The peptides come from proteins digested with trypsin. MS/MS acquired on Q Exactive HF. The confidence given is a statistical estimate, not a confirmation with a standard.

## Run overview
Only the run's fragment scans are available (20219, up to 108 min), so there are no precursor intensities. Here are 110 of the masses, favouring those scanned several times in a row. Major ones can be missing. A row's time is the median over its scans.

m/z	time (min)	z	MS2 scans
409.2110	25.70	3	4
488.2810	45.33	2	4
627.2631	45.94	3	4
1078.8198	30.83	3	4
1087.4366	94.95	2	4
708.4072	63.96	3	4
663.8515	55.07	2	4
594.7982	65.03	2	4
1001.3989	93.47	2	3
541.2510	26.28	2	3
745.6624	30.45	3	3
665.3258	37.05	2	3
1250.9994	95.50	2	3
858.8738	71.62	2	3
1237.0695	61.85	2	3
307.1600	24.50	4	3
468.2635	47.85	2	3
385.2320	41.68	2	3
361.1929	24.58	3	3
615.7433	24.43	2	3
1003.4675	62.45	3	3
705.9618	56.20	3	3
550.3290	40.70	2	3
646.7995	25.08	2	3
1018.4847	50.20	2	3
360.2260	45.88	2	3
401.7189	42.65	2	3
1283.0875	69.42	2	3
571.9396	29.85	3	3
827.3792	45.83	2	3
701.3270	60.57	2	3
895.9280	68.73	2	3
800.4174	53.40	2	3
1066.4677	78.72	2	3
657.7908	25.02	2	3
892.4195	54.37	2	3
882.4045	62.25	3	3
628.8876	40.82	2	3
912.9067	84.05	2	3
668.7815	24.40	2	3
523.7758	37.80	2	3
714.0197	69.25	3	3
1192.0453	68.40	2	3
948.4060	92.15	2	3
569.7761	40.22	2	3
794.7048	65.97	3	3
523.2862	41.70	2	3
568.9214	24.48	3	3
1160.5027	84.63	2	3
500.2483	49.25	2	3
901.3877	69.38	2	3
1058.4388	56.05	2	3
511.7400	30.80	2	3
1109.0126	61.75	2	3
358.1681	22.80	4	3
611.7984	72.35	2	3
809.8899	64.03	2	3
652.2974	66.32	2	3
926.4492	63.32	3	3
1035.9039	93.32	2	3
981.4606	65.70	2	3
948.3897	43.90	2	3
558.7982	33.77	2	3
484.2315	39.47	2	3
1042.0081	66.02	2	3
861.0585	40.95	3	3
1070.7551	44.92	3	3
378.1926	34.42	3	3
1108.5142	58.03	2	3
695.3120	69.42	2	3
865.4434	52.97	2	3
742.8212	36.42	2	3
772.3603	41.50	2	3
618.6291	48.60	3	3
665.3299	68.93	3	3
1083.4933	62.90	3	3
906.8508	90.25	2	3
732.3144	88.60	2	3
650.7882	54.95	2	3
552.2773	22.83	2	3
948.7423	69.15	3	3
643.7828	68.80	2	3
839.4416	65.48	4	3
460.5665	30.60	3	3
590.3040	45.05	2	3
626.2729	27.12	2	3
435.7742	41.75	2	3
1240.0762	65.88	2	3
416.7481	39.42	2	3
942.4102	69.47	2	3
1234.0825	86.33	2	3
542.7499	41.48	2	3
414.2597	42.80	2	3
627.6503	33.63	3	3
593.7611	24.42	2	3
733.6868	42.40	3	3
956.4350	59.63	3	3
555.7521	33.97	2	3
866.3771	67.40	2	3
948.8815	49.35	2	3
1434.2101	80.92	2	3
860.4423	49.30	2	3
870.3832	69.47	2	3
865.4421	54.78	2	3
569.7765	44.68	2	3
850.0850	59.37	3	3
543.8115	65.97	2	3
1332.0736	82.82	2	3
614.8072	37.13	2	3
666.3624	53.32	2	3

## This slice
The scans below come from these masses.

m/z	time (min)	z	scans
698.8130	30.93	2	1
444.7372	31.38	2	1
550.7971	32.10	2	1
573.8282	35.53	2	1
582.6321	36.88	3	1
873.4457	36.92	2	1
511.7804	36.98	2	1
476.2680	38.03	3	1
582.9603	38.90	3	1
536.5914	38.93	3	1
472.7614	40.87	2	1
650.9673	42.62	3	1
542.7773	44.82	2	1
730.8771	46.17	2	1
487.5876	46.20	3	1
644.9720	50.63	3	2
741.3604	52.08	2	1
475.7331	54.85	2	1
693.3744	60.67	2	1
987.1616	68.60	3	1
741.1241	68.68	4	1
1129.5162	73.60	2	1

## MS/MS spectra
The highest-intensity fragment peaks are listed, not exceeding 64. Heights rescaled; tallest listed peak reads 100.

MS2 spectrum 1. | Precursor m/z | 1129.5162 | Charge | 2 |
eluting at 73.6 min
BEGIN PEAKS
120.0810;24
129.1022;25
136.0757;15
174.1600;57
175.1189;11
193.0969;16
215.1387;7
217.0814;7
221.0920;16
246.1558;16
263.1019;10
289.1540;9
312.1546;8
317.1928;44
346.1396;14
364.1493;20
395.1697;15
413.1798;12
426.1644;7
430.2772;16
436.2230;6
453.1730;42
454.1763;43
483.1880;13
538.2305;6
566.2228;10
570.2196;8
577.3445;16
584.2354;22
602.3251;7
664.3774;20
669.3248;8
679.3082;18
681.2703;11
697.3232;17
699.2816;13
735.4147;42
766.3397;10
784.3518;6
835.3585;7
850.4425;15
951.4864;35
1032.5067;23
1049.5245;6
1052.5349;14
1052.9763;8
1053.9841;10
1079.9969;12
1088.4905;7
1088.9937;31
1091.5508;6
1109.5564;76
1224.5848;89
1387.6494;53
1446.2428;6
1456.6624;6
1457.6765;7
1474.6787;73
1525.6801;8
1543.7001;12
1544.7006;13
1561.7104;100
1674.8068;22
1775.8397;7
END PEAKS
Peptide call: GYFDTLSSYDGTTDASFIAAR
Confidence: confident
Ions assigned:
175.1189 → y1
246.1558 → y2
317.1928 → y3
430.2772 → y4
577.3445 → y5
664.3774 → y6
735.4147 → y7
850.4425 → y8
951.4864 → y9
1052.5349 → y10
1109.5564 → y11
1224.5848 → y12
1387.6494 → y13
1474.6787 → y14
1561.7104 → y15
1674.8068 → y16
1775.8397 → y17
221.0920 → b2
483.1880 → b4
584.2354 → b5
697.3232 → b6
784.3518 → b7
1091.5508 → y11-H2O
1456.6624 → y14-H2O
1543.7001 → y15-H2O
566.2228 → b5-H2O
679.3082 → b6-H2O
766.3397 → b7-H2O
193.0969 → a2
669.3248 → a6
215.1387 → TL internal
217.0814 → DT internal
263.1019 → FD internal
346.1396 → FDT-H2O internal
364.1493 → FDT internal
426.1644 → YFD internal
120.0810 → imm F
136.0757 → imm Y
1457.6765 → y14-H2O isotope
1544.7006 → y15-H2O isotope

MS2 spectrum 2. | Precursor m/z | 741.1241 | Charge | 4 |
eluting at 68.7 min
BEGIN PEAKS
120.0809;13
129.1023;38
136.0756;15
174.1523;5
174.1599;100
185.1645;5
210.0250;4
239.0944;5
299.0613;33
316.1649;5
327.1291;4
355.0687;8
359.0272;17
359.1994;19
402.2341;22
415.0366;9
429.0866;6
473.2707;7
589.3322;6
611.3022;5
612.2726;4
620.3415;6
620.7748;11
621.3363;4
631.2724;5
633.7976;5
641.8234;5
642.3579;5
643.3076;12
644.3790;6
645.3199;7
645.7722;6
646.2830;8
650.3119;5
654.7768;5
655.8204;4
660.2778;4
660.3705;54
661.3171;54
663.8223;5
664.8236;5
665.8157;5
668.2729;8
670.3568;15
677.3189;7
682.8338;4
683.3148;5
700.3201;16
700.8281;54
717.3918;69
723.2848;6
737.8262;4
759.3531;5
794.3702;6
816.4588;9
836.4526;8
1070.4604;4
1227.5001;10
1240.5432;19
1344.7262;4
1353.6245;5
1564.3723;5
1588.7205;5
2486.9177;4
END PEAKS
Peptide call: INDHLQTSDTDIYAVGDATLVPFAPTGK as its M+2 isotope
Confidence: probable
Ions assigned:
402.2341 → y4
473.2707 → y5
620.3415 → y6
717.3918 → y7
359.1994 → y7^2+
816.4588 → y8
1240.5432 → b11
620.7748 → b11^2+
1353.6245 → b12
677.3189 → b12^2+
794.3702 → b14^2+
129.1023 → y1-H2O
316.1649 → PFA internal
120.0809 → imm F
136.0756 → imm Y

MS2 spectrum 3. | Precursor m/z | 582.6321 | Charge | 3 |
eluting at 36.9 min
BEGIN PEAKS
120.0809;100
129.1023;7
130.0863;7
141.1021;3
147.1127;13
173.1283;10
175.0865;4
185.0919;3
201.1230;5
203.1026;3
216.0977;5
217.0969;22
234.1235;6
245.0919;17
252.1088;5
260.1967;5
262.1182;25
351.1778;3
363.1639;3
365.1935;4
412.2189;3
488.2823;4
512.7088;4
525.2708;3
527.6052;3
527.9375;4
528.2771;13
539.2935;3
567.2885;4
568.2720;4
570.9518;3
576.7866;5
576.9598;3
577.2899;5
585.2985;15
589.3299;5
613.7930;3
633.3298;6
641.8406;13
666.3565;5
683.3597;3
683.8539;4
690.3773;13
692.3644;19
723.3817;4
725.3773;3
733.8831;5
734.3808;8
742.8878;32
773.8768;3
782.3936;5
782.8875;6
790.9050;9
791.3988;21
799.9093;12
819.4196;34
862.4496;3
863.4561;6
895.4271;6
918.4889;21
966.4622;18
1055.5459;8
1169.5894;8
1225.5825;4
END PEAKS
Peptide call: FNTTINHVETTNNIK
Confidence: confident
Ions assigned:
147.1127 → y1
260.1967 → y2
488.2823 → y4
589.3299 → y5
690.3773 → y6
819.4196 → y7
918.4889 → y8
1055.5459 → y9
528.2771 → y9^2+
1169.5894 → y10
585.2985 → y10^2+
641.8406 → y11^2+
692.3644 → y12^2+
742.8878 → y13^2+
799.9093 → y14^2+
262.1182 → b2
363.1639 → b3
129.1023 → y1-H2O
130.0863 → y1-NH3
576.7866 → y10-NH3^2+
633.3298 → y11-NH3^2+
683.3597 → y12-H2O^2+
683.8539 → y12-NH3^2+
733.8831 → y13-H2O^2+
734.3808 → y13-NH3^2+
790.9050 → y14-H2O^2+
245.0919 → b2-NH3
234.1235 → a2
576.9598 → prec-NH3^3+
185.0919 → TT-H2O internal
203.1026 → TT internal
216.0977 → NT internal
252.1088 → NH internal
351.1778 → NHV internal
365.1935 → INH internal
120.0809 → imm F
577.2899 → prec-NH3^3+ isotope

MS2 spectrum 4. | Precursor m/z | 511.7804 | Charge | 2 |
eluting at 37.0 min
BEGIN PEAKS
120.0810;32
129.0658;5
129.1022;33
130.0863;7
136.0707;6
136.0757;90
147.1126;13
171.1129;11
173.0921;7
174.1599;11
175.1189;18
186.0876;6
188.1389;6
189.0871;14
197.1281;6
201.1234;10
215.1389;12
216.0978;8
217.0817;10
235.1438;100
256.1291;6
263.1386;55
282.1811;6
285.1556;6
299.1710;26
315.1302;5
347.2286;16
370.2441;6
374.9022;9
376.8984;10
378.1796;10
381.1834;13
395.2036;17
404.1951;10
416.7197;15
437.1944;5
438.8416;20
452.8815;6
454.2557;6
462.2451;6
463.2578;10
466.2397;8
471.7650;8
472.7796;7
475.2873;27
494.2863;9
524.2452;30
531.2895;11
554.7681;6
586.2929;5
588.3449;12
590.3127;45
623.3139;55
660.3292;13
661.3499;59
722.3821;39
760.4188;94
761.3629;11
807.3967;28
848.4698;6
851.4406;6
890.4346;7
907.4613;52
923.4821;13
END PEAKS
Peptide call: VYIGDAGLSK
Confidence: likely
Ions assigned:
147.1126 → y1
347.2286 → y3
475.2873 → y5
590.3127 → y6
760.4188 → y8
923.4821 → y9
462.2451 → y9^2+
263.1386 → b2
129.1022 → y1-H2O
130.0863 → y1-NH3
235.1438 → a2
136.0757 → imm Y

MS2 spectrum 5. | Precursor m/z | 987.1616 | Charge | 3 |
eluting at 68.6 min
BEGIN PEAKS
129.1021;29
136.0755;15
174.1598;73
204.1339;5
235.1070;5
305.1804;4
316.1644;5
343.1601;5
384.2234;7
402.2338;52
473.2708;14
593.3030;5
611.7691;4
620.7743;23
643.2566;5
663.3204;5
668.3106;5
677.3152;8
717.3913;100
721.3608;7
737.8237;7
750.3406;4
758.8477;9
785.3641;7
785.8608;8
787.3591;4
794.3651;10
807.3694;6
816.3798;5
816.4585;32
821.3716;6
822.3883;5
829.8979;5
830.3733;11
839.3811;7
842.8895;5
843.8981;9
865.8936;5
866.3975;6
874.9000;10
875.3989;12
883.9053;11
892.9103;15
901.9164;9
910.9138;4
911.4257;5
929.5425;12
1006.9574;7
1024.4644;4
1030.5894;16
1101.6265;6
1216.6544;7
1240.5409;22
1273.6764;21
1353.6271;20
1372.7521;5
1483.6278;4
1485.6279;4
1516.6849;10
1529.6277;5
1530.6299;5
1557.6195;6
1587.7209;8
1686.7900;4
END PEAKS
Peptide call: INDHLQTSDTDIYAVGDATLVPFAPTGK
Confidence: confident
Ions assigned:
204.1339 → y2
305.1804 → y3
402.2338 → y4
473.2708 → y5
717.3913 → y7
816.4585 → y8
929.5425 → y9
1030.5894 → y10
1101.6265 → y11
1216.6544 → y12
1273.6764 → y13
1372.7521 → y14
343.1601 → b3
593.3030 → b5
721.3608 → b6
1024.4644 → b9
1240.5409 → b11
620.7743 → b11^2+
1353.6271 → b12
677.3152 → b12^2+
1516.6849 → b13
758.8477 → b13^2+
1587.7209 → b14
794.3651 → b14^2+
1686.7900 → b15
843.8981 → b15^2+
129.1021 → y1-H2O
384.2234 → y4-H2O
611.7691 → b11-H2O^2+
668.3106 → b12-H2O^2+
750.3406 → b13-NH3^2+
785.3641 → b14-H2O^2+
1006.9574 → b19-H2O^2+
235.1070 → YA internal
316.1644 → PFA internal
136.0755 → imm Y
785.8608 → b14-H2O^2+ isotope

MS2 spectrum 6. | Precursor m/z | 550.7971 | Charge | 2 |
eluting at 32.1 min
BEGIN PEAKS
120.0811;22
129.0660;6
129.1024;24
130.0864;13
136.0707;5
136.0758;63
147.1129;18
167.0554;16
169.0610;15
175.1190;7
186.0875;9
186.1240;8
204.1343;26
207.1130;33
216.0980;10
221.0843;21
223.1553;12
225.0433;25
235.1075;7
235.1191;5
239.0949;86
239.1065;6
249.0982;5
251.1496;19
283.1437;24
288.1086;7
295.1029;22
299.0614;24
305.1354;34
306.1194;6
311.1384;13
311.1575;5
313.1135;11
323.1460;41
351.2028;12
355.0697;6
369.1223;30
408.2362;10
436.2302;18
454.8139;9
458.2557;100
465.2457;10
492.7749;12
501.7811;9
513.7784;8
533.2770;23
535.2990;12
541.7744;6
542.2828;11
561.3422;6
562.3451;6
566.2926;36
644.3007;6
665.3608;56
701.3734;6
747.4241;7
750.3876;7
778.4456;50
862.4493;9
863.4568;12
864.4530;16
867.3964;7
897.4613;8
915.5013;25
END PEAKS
Peptide call: GQHLVTNFGK
Confidence: confident
Ions assigned:
147.1129 → y1
204.1343 → y2
351.2028 → y3
465.2457 → y4
566.2926 → y5
665.3608 → y6
778.4456 → y7
915.5013 → y8
458.2557 → y8^2+
186.0875 → b2
323.1460 → b3
436.2302 → b4
535.2990 → b5
750.3876 → b7
897.4613 → b8
129.1024 → y1-H2O
130.0864 → y1-NH3
186.1240 → y2-H2O
169.0610 → b2-NH3
305.1354 → b3-H2O
306.1194 → b3-NH3
408.2362 → a4
542.2828 → prec-NH3^2+
216.0980 → TN internal
223.1553 → HL-CO internal
251.1496 → HL internal
120.0811 → imm F

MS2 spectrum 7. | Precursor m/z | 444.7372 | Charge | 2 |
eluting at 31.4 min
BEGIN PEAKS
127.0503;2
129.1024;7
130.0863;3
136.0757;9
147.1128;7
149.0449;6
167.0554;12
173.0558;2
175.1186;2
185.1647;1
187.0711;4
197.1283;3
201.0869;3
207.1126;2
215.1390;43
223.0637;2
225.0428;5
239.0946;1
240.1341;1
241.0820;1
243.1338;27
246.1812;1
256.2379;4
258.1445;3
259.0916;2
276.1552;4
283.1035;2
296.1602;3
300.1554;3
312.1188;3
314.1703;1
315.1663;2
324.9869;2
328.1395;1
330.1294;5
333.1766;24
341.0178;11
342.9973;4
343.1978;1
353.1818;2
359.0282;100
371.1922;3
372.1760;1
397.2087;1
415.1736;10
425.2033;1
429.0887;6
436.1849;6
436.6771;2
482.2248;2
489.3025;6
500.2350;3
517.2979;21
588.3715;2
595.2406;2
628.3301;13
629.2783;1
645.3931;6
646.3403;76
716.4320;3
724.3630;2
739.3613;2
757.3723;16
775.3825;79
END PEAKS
Peptide call: IEEALGEK
Confidence: confident
Ions assigned:
147.1128 → y1
276.1552 → y2
333.1766 → y3
517.2979 → y5
646.3403 → y6
775.3825 → y7
243.1338 → b2
372.1760 → b3
129.1024 → y1-H2O
130.0863 → y1-NH3
258.1445 → y2-H2O
315.1663 → y3-H2O
628.3301 → y6-H2O
757.3723 → y7-H2O
425.2033 → b4-H2O
215.1390 → a2
187.0711 → GE internal
201.0869 → EA internal
241.0820 → EE-H2O internal
259.0916 → EE internal
296.1602 → EAL-H2O internal
300.1554 → LGE internal
312.1188 → EEA-H2O internal
314.1703 → EAL internal
330.1294 → EEA internal
371.1922 → EALG internal

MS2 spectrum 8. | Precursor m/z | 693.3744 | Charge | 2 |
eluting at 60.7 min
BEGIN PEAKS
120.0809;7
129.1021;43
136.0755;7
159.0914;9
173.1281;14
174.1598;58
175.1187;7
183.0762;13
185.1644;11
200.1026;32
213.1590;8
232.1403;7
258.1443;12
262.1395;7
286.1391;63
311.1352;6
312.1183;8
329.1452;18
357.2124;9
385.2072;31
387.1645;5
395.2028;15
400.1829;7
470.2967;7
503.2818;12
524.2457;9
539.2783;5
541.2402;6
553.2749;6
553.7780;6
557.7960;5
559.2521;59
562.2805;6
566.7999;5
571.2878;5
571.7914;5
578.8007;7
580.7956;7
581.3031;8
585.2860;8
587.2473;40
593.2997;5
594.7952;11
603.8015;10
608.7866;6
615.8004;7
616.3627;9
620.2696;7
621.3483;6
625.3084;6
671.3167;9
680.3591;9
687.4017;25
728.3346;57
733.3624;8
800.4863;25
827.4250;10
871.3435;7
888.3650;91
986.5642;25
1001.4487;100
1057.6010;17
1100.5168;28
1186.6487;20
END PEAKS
Peptide call: AQEAWLALNLEK
Confidence: possible
Lower-ranked matches: AQEAWIALNLEK (possible)
Ions assigned for the first candidate:
503.2818 → y4
616.3627 → y5
687.4017 → y6
800.4863 → y7
986.5642 → y8
1057.6010 → y9
1186.6487 → y10
200.1026 → b2
329.1452 → b3
400.1829 → b4
129.1021 → y1-H2O
258.1443 → y2-H2O
183.0762 → b2-NH3
311.1352 → b3-H2O
312.1183 → b3-NH3
387.1645 → EAW internal
159.0914 → imm W
Apparently also in the isolation window: GDIVLC[+57.0215]GFEYGR, charge 2, m/z 693.33; its peaks: y1 175.1187, y2 232.1403, b3 286.1391, b4 385.2072, y3 395.2028, y4 524.2457, y5 671.3167, y6 728.3346, y7 888.3650, y8 1001.4487, y9 1100.5168

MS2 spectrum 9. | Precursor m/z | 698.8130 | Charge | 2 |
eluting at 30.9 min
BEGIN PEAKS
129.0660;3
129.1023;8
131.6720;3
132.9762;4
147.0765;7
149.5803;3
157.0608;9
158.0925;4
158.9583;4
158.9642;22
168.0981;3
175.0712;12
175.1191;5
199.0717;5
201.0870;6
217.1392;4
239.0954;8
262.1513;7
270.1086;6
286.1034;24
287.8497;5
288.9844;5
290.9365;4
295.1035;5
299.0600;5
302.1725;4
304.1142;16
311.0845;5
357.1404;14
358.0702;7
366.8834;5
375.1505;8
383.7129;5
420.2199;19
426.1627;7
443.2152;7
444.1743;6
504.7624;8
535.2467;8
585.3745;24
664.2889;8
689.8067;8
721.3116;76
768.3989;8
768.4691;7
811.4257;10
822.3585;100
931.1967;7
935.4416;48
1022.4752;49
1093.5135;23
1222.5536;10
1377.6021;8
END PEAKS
Peptide call: SSEASLTGEDASSR
Confidence: confident
Ions assigned:
175.1191 → y1
262.1513 → y2
420.2199 → y4
535.2467 → y5
664.2889 → y6
721.3116 → y7
822.3585 → y8
935.4416 → y9
1022.4752 → y10
1093.5135 → y11
1222.5536 → y12
175.0712 → b2
304.1142 → b3
375.1505 → b4
158.0925 → y1-NH3
157.0608 → b2-H2O
286.1034 → b3-H2O
357.1404 → b4-H2O
444.1743 → b5-H2O
147.0765 → a2
689.8067 → prec-H2O^2+
201.0870 → EA internal
302.1725 → SLT internal

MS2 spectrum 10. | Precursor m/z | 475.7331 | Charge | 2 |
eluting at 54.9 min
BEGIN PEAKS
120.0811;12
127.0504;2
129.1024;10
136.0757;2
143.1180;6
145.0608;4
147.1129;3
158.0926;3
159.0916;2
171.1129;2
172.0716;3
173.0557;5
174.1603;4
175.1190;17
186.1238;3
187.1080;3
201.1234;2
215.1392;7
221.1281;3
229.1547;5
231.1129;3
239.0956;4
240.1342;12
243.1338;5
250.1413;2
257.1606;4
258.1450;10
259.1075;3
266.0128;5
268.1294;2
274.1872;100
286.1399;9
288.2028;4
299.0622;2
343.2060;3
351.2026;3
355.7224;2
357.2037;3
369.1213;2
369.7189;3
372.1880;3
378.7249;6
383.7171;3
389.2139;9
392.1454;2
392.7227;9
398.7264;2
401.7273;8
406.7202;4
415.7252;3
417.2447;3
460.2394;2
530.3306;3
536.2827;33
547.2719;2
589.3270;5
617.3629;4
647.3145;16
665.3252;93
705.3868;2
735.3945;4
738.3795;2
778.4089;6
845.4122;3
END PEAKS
Peptide call: DGIEFDVR
Confidence: confident
Ions assigned:
175.1190 → y1
274.1872 → y2
389.2139 → y3
536.2827 → y4
665.3252 → y5
778.4089 → y6
173.0557 → b2
286.1399 → b3
158.0926 → y1-NH3
257.1606 → y2-NH3
372.1880 → y3-NH3
647.3145 → y5-H2O
268.1294 → b3-H2O
145.0608 → a2
258.1450 → a3
143.1180 → GI-CO internal
171.1129 → GI internal
215.1392 → IE-CO internal
243.1338 → IE internal
392.1454 → EFD internal
120.0811 → imm F

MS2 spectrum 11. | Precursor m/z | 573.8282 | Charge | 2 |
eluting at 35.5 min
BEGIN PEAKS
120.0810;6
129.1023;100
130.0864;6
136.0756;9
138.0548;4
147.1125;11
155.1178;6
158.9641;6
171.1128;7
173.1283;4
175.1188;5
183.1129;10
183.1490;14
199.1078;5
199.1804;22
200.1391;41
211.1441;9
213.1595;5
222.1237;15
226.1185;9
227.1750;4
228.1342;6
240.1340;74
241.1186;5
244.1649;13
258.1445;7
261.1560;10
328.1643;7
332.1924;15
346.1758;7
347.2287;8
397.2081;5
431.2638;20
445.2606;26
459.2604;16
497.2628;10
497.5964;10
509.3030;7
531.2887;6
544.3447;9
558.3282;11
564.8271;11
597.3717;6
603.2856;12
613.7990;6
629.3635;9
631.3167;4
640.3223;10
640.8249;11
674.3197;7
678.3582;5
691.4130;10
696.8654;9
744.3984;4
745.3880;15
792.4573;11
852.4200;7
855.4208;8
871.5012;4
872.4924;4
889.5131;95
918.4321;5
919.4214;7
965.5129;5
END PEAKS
Peptide call: EKPTFLVANK
Confidence: confident
Ions assigned:
147.1125 → y1
261.1560 → y2
332.1924 → y3
431.2638 → y4
544.3447 → y5
691.4130 → y6
792.4573 → y7
889.5131 → y8
445.2606 → y8^2+
509.3030 → y9^2+
258.1445 → b2
129.1023 → y1-H2O
130.0864 → y1-NH3
871.5012 → y8-H2O
872.4924 → y8-NH3
240.1340 → b2-H2O
241.1186 → b2-NH3
564.8271 → prec-H2O^2+
328.1643 → PTF-H2O internal
346.1758 → PTF internal
459.2604 → PTFL internal
558.3282 → PTFLV internal
629.3635 → PTFLVA internal
120.0810 → imm F

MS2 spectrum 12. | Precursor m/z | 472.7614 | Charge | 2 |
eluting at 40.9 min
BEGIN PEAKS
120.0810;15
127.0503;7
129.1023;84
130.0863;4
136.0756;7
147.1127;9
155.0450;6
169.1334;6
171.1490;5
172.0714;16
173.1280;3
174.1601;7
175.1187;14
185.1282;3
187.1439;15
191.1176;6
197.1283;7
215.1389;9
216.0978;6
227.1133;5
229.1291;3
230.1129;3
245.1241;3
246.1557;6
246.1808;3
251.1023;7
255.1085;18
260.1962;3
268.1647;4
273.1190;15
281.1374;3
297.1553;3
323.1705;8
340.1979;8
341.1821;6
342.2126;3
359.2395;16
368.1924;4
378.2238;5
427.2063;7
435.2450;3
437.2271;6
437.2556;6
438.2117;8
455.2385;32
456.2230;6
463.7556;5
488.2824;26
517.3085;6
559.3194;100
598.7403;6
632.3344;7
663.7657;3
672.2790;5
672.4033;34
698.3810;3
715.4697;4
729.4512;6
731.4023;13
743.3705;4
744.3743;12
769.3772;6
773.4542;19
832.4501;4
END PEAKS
Peptide call: GNTLAELAR
Confidence: likely
Lower-ranked matches: GNTLAEIAR (unlikely)
Ions assigned for the first candidate:
175.1187 → y1
246.1557 → y2
359.2395 → y3
488.2824 → y4
559.3194 → y5
672.4033 → y6
773.4542 → y7
172.0714 → b2
273.1190 → b3
229.1291 → y2-NH3
342.2126 → y3-NH3
378.2238 → y7-H2O^2+
435.2450 → y8-H2O^2+
155.0450 → b2-NH3
255.1085 → b3-H2O
368.1924 → b4-H2O
245.1241 → a3
463.7556 → prec-H2O^2+
185.1282 → LA internal
187.1439 → TL-CO internal
197.1283 → TL-H2O internal
215.1389 → TL internal
216.0978 → NT internal

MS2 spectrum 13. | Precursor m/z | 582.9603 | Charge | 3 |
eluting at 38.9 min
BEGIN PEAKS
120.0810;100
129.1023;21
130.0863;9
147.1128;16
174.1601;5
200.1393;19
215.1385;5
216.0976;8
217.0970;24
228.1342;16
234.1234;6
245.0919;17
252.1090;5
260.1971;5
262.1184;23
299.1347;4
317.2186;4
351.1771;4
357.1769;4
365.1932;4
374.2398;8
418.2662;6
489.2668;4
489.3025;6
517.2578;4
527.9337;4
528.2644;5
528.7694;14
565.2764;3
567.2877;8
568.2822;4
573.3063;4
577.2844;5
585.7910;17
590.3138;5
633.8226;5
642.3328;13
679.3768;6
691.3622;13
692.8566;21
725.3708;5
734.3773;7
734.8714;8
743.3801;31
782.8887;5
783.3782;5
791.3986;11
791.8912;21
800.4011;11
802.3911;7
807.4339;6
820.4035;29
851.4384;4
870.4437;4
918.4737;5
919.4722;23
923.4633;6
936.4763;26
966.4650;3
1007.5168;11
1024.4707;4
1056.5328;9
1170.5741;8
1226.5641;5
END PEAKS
Relative to scan 3, this peptide measures about 0.98 Da heavier. Recurring here: that scan's b2, y1 and y2. Moved by the same mass: that scan's y4 to 489.2668, y5 to 590.3138, y6 to 691.3622, y7 to 820.4035, y8 to 919.4722.
Peptide call: FNTTINHVETTN[+0.9840]NIK
Confidence: probable
Lower-ranked matches: FNTTINHVETTNN[+0.9840]IK (unlikely)
Ions assigned for the first candidate:
147.1128 → y1
260.1971 → y2
374.2398 → y3
489.2668 → y4
590.3138 → y5
691.3622 → y6
820.4035 → y7
919.4722 → y8
1056.5328 → y9
1170.5741 → y10
585.7910 → y10^2+
642.3328 → y11^2+
692.8566 → y12^2+
743.3801 → y13^2+
800.4011 → y14^2+
262.1184 → b2
129.1023 → y1-H2O
130.0863 → y1-NH3
802.3911 → y7-H2O
633.8226 → y11-NH3^2+
734.3773 → y13-H2O^2+
734.8714 → y13-NH3^2+
791.3986 → y14-H2O^2+
245.0919 → b2-NH3
234.1234 → a2
577.2844 → prec-NH3^3+
200.1393 → IN-CO internal
215.1385 → TI internal
216.0976 → NT internal
228.1342 → IN internal
252.1090 → NH internal
351.1771 → NHV internal
365.1932 → INH internal
120.0810 → imm F

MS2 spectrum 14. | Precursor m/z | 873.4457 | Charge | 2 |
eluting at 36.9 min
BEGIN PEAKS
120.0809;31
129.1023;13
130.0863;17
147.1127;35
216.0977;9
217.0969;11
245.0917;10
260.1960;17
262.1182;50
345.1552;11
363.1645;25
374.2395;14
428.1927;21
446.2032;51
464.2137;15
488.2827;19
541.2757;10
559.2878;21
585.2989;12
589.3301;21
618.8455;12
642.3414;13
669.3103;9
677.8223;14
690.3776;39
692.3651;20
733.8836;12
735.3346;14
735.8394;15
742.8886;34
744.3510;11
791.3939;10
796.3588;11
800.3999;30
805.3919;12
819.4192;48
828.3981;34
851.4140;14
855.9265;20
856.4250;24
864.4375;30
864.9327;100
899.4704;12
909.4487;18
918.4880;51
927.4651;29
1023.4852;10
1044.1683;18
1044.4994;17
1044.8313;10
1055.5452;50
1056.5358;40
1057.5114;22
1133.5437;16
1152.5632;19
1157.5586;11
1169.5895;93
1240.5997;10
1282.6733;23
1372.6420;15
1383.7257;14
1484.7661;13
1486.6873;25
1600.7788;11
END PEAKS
The same neutral mass as scan 3, at another charge and at about the same time. The peaks in common include scan 3's y6, y7, y8, y9, y10, y10^2+, y12^2+ and y13^2+.
Peptide call: FNTTINHVETTNNIK
Confidence: confident
Ions assigned:
147.1127 → y1
260.1960 → y2
374.2395 → y3
488.2827 → y4
589.3301 → y5
690.3776 → y6
819.4192 → y7
918.4880 → y8
1055.5452 → y9
1169.5895 → y10
585.2989 → y10^2+
1282.6733 → y11
1383.7257 → y12
692.3651 → y12^2+
1484.7661 → y13
742.8886 → y13^2+
262.1182 → b2
363.1645 → b3
464.2137 → b4
828.3981 → b7
927.4651 → b8
1157.5586 → b10
1372.6420 → b12
1486.6873 → b13
129.1023 → y1-H2O
130.0863 → y1-NH3
1152.5632 → y10-NH3
733.8836 → y13-H2O^2+
245.0917 → b2-NH3
345.1552 → b3-H2O
446.2032 → b4-H2O
559.2878 → b5-H2O
909.4487 → b8-H2O
1240.5997 → b11-H2O
677.8223 → b12-H2O^2+
735.3346 → b13-NH3^2+
800.3999 → a7
899.4704 → a8
864.4375 → prec-H2O^2+
864.9327 → prec-NH3^2+
216.0977 → NT internal
120.0809 → imm F
735.8394 → b13-NH3^2+ isotope

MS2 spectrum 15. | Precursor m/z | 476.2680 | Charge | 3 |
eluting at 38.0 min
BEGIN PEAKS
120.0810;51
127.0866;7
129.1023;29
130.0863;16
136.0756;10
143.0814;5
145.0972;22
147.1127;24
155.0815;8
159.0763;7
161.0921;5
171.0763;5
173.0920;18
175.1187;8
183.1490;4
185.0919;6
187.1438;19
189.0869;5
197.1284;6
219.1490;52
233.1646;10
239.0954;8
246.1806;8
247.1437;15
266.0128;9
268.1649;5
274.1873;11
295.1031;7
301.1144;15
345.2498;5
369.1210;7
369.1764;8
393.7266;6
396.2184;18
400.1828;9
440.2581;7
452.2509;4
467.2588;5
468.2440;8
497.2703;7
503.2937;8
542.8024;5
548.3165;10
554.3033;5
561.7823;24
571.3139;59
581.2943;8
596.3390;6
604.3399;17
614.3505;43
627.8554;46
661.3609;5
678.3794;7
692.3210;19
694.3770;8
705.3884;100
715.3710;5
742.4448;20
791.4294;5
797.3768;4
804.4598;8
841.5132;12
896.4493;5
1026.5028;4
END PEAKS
Peptide call: ATIGDQVKPGDVVK
Confidence: confident
Ions assigned:
147.1127 → y1
246.1806 → y2
345.2498 → y3
614.3505 → y6
742.4448 → y7
841.5132 → y8
542.8024 → y10^2+
571.3139 → y11^2+
627.8554 → y12^2+
678.3794 → y13^2+
173.0920 → b2
129.1023 → y1-H2O
130.0863 → y1-NH3
596.3390 → y6-H2O
155.0815 → b2-H2O
268.1649 → b3-H2O
145.0972 → a2
301.1144 → GDQ internal
369.1764 → PGDV internal
400.1828 → GDQV internal
468.2440 → PGDVV internal

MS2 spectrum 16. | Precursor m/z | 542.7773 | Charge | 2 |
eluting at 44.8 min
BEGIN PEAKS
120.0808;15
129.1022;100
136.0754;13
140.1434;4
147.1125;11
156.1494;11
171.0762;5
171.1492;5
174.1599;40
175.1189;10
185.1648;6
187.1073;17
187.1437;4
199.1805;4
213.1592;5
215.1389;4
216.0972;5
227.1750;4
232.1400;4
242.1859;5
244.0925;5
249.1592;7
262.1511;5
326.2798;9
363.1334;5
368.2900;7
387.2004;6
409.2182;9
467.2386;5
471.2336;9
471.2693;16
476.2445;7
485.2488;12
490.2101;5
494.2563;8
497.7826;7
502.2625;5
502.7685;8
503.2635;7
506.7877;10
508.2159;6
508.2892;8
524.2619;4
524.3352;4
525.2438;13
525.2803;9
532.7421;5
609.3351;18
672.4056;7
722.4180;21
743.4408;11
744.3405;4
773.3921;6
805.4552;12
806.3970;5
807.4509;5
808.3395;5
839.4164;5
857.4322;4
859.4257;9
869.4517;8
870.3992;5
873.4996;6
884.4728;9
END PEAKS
Peptide call: NTM[+15.9949]LTVFSR
Confidence: confident
Ions assigned:
175.1189 → y1
262.1511 → y2
409.2182 → y3
508.2892 → y4
609.3351 → y5
722.4180 → y6
869.4517 → y7
216.0972 → b2
363.1334 → b3
805.4552 → y7-CH4SO
120.0808 → imm F

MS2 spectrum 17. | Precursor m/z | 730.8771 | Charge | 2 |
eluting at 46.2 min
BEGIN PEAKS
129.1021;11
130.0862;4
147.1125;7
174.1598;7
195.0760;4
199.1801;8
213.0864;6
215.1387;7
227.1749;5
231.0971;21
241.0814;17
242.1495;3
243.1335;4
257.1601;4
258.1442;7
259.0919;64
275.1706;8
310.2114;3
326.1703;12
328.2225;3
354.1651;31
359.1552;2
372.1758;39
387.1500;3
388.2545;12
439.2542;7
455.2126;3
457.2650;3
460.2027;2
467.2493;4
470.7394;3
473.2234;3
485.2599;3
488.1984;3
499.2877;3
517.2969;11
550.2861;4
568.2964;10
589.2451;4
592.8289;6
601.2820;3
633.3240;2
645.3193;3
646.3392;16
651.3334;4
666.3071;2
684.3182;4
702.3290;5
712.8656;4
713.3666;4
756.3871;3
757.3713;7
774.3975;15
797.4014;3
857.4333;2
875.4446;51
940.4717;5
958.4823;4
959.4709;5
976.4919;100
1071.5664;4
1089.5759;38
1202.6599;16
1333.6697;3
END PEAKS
Peptide call: EELLTTQEELQK
Confidence: confident
Ions assigned:
147.1125 → y1
275.1706 → y2
388.2545 → y3
517.2969 → y4
646.3392 → y5
774.3975 → y6
875.4446 → y7
976.4919 → y8
1089.5759 → y9
1202.6599 → y10
259.0919 → b2
372.1758 → b3
485.2599 → b4
129.1021 → y1-H2O
130.0862 → y1-NH3
257.1601 → y2-H2O
258.1442 → y2-NH3
499.2877 → y4-H2O
756.3871 → y6-H2O
757.3713 → y6-NH3
857.4333 → y7-H2O
958.4823 → y8-H2O
959.4709 → y8-NH3
1071.5664 → y9-H2O
592.8289 → y10-H2O^2+
241.0814 → b2-H2O
354.1651 → b3-H2O
467.2493 → b4-H2O
568.2964 → b5-H2O
797.4014 → b7-H2O
231.0971 → a2
457.2650 → a4
199.1801 → LL-CO internal
215.1387 → LT internal
227.1749 → LL internal
242.1495 → LQ internal
243.1335 → EL internal
310.2114 → LLT-H2O internal
328.2225 → LLT internal
359.1552 → TQE internal
387.1500 → QEE internal
460.2027 → TTQE internal
488.1984 → TQEE internal

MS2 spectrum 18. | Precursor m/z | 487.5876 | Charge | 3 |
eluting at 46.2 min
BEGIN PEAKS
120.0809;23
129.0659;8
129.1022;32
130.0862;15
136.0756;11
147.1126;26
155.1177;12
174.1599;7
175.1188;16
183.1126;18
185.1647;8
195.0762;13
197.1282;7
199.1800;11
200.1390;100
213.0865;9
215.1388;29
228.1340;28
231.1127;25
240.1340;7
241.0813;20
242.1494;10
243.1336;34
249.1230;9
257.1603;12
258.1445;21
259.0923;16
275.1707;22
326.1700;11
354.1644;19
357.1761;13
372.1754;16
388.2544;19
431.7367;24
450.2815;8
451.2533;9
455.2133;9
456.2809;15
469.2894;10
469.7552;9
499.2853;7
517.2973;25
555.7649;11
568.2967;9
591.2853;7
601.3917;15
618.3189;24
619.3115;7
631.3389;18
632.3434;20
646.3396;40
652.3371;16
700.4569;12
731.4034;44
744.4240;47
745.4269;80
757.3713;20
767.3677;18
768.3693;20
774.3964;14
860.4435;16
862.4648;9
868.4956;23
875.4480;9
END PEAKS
The same neutral mass as scan 17, at another charge and at about the same time. Shared peaks include that scan's b3, y1, y2, y3, y4, y5, y6 and y7.
Peptide call: EELLTTQEELQK
Confidence: confident
Ions assigned:
147.1126 → y1
275.1707 → y2
388.2544 → y3
517.2973 → y4
646.3396 → y5
774.3964 → y6
875.4480 → y7
259.0923 → b2
372.1754 → b3
129.1022 → y1-H2O
130.0862 → y1-NH3
257.1603 → y2-H2O
258.1445 → y2-NH3
499.2853 → y4-H2O
757.3713 → y6-NH3
241.0813 → b2-H2O
354.1644 → b3-H2O
568.2967 → b5-H2O

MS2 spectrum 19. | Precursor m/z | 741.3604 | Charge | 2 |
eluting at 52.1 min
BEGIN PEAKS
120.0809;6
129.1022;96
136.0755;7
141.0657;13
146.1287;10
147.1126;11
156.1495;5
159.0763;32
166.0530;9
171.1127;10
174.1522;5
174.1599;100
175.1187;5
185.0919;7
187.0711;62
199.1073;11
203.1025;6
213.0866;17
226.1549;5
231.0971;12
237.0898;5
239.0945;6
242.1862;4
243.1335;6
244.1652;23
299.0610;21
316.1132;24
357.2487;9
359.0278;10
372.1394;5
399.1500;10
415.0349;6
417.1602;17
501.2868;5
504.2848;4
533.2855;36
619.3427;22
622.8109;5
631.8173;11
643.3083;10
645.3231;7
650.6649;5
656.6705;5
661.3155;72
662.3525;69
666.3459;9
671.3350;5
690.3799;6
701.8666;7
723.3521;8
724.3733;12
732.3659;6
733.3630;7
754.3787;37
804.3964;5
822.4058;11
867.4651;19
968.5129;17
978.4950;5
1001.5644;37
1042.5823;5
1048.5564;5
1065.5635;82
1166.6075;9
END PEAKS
Peptide call: GEETPTLSYM[+15.9949]LPK
Confidence: confident
Ions assigned:
147.1126 → y1
244.1652 → y2
357.2487 → y3
504.2848 → y4
754.3787 → y6
867.4651 → y7
968.5129 → y8
1065.5635 → y9
533.2855 → y9^2+
1166.6075 → y10
187.0711 → b2
316.1132 → b3
417.1602 → b4
129.1022 → y1-H2O
226.1549 → y2-H2O
690.3799 → y6-CH4SO
1001.5644 → y9-CH4SO
501.2868 → y9-CH4SO^2+
399.1500 → b4-H2O
159.0763 → a2
136.0755 → imm Y

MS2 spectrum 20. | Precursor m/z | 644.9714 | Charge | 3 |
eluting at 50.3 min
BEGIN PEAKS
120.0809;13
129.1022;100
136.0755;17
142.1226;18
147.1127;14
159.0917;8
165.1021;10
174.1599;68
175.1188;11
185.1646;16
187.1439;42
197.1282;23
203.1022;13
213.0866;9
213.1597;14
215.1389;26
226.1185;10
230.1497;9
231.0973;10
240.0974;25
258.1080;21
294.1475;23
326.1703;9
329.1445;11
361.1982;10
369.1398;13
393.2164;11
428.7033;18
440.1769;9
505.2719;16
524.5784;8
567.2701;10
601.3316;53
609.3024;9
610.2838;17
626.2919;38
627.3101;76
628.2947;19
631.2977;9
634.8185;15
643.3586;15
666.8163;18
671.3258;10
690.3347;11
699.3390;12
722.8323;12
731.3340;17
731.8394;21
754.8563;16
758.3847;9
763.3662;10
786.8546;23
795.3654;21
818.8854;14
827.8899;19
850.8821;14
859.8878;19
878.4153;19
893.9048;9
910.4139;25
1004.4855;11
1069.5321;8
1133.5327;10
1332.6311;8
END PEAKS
Peptide call: ITEQEAQEM[+15.9949]VDHLVM[+15.9949]K
Confidence: confident
Ions assigned:
147.1127 → y1
294.1475 → y2
393.2164 → y3
643.3586 → y5
758.3847 → y6
1004.4855 → y8
1133.5327 → y9
567.2701 → y9^2+
631.2977 → y10^2+
1332.6311 → y11
666.8163 → y11^2+
731.3340 → y12^2+
795.3654 → y13^2+
859.8878 → y14^2+
910.4139 → y15^2+
215.1389 → b2
893.9048 → b15^2+
129.1022 → y1-H2O
230.1497 → y2-CH4SO
1069.5321 → y9-CH4SO
634.8185 → y11-CH4SO^2+
699.3390 → y12-CH4SO^2+
763.3662 → y13-CH4SO^2+
786.8546 → y13-NH3^2+
827.8899 → y14-CH4SO^2+
850.8821 → y14-H2O^2+
878.4153 → y15-CH4SO^2+
197.1282 → b2-H2O
326.1703 → b3-H2O
187.1439 → a2
329.1445 → QEA internal
731.8394 → y12^2+ isotope

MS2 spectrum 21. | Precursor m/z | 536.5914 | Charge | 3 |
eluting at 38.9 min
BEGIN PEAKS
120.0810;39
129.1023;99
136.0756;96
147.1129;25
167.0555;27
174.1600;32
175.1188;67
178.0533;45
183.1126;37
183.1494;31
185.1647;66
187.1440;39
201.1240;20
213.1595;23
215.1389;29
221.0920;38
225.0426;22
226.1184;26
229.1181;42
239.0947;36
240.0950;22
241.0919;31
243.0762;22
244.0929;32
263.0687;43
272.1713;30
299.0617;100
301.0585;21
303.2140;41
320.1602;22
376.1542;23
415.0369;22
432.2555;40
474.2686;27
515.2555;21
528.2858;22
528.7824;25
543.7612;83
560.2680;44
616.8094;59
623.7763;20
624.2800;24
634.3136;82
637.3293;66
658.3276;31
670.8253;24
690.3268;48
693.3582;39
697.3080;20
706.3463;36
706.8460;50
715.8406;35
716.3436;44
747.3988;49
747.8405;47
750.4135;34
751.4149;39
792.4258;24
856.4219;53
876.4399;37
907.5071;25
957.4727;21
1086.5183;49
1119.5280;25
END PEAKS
Peptide call: LDM[+15.9949]LNEELSDKER
Confidence: confident
Ions assigned:
175.1188 → y1
432.2555 → y3
634.3136 → y5
747.3988 → y6
876.4399 → y7
1119.5280 → y9
560.2680 → y9^2+
616.8094 → y10^2+
690.3268 → y11^2+
747.8405 → y12^2+
229.1181 → b2
376.1542 → b3
658.3276 → y11-CH4SO^2+
715.8406 → y12-CH4SO^2+
201.1240 → a2
515.2555 → prec-CH4SO^3+
716.3436 → y12-CH4SO^2+ isotope
Apparently also in the isolation window: YGVIYAGAQK, charge 2, m/z 535.29; its peaks: y1 147.1129, b2 221.0920, b3 320.1602, y5 474.2686, y6 637.3293, y7 750.4135

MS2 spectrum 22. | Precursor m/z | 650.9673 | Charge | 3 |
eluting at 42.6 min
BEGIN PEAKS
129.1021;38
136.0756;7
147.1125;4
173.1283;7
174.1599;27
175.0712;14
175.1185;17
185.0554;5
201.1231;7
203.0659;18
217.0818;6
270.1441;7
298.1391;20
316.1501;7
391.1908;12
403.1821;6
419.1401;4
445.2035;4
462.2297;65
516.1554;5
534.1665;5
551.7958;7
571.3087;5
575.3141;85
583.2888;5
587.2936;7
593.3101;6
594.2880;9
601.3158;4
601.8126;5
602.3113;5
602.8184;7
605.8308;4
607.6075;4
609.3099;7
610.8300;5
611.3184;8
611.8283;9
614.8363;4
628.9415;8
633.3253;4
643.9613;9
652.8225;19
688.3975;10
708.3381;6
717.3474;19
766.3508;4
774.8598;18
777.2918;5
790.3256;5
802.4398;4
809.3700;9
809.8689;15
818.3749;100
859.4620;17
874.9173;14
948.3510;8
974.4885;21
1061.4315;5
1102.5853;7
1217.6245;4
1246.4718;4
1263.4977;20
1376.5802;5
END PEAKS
Peptide call: DSISDESDKDGNIIASER
Confidence: confident
Ions assigned:
175.1185 → y1
391.1908 → y3
462.2297 → y4
575.3141 → y5
688.3975 → y6
802.4398 → y7
859.4620 → y8
974.4885 → y9
1102.5853 → y10
551.7958 → y10^2+
609.3099 → y11^2+
652.8225 → y12^2+
717.3474 → y13^2+
774.8598 → y14^2+
818.3749 → y15^2+
874.9173 → y16^2+
203.0659 → b2
316.1501 → b3
403.1821 → b4
1263.4977 → b12
1376.5802 → b13
445.2035 → y4-NH3
708.3381 → y13-H2O^2+
766.3508 → y14-NH3^2+
809.3700 → y15-H2O^2+
809.8689 → y15-NH3^2+
185.0554 → b2-H2O
298.1391 → b3-H2O
1246.4718 → b12-NH3
175.0712 → a2
173.1283 → SI-CO internal
201.1231 → SI internal
217.0818 → ES internal
419.1401 → SDES internal

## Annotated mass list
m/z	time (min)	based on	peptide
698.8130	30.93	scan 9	SSEASLTGEDASSR
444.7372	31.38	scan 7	IEEALGEK
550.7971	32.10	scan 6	GQHLVTNFGK
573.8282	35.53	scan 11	EKPTFLVANK
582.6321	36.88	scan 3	FNTTINHVETTNNIK
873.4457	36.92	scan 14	FNTTINHVETTNNIK
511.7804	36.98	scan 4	VYIGDAGLSK (uncertain)
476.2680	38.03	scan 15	ATIGDQVKPGDVVK
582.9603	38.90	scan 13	FNTTINHVETTN[+0.9840]NIK (site uncertain)
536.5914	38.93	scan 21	LDM[+15.9949]LNEELSDKER
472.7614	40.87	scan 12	GNTLAELAR (I or L uncertain)
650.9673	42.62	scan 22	DSISDESDKDGNIIASER
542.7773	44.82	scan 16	NTM[+15.9949]LTVFSR
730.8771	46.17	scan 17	EELLTTQEELQK
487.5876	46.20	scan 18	EELLTTQEELQK
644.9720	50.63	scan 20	ITEQEAQEM[+15.9949]VDHLVM[+15.9949]K
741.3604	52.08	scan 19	GEETPTLSYM[+15.9949]LPK
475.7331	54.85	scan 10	DGIEFDVR
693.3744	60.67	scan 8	AQEAWLALNLEK (I or L uncertain)
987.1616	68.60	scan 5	INDHLQTSDTDIYAVGDATLVPFAPTGK
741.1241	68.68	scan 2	INDHLQTSDTDIYAVGDATLVPFAPTGK as its M+2 isotope
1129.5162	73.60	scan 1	GYFDTLSSYDGTTDASFIAAR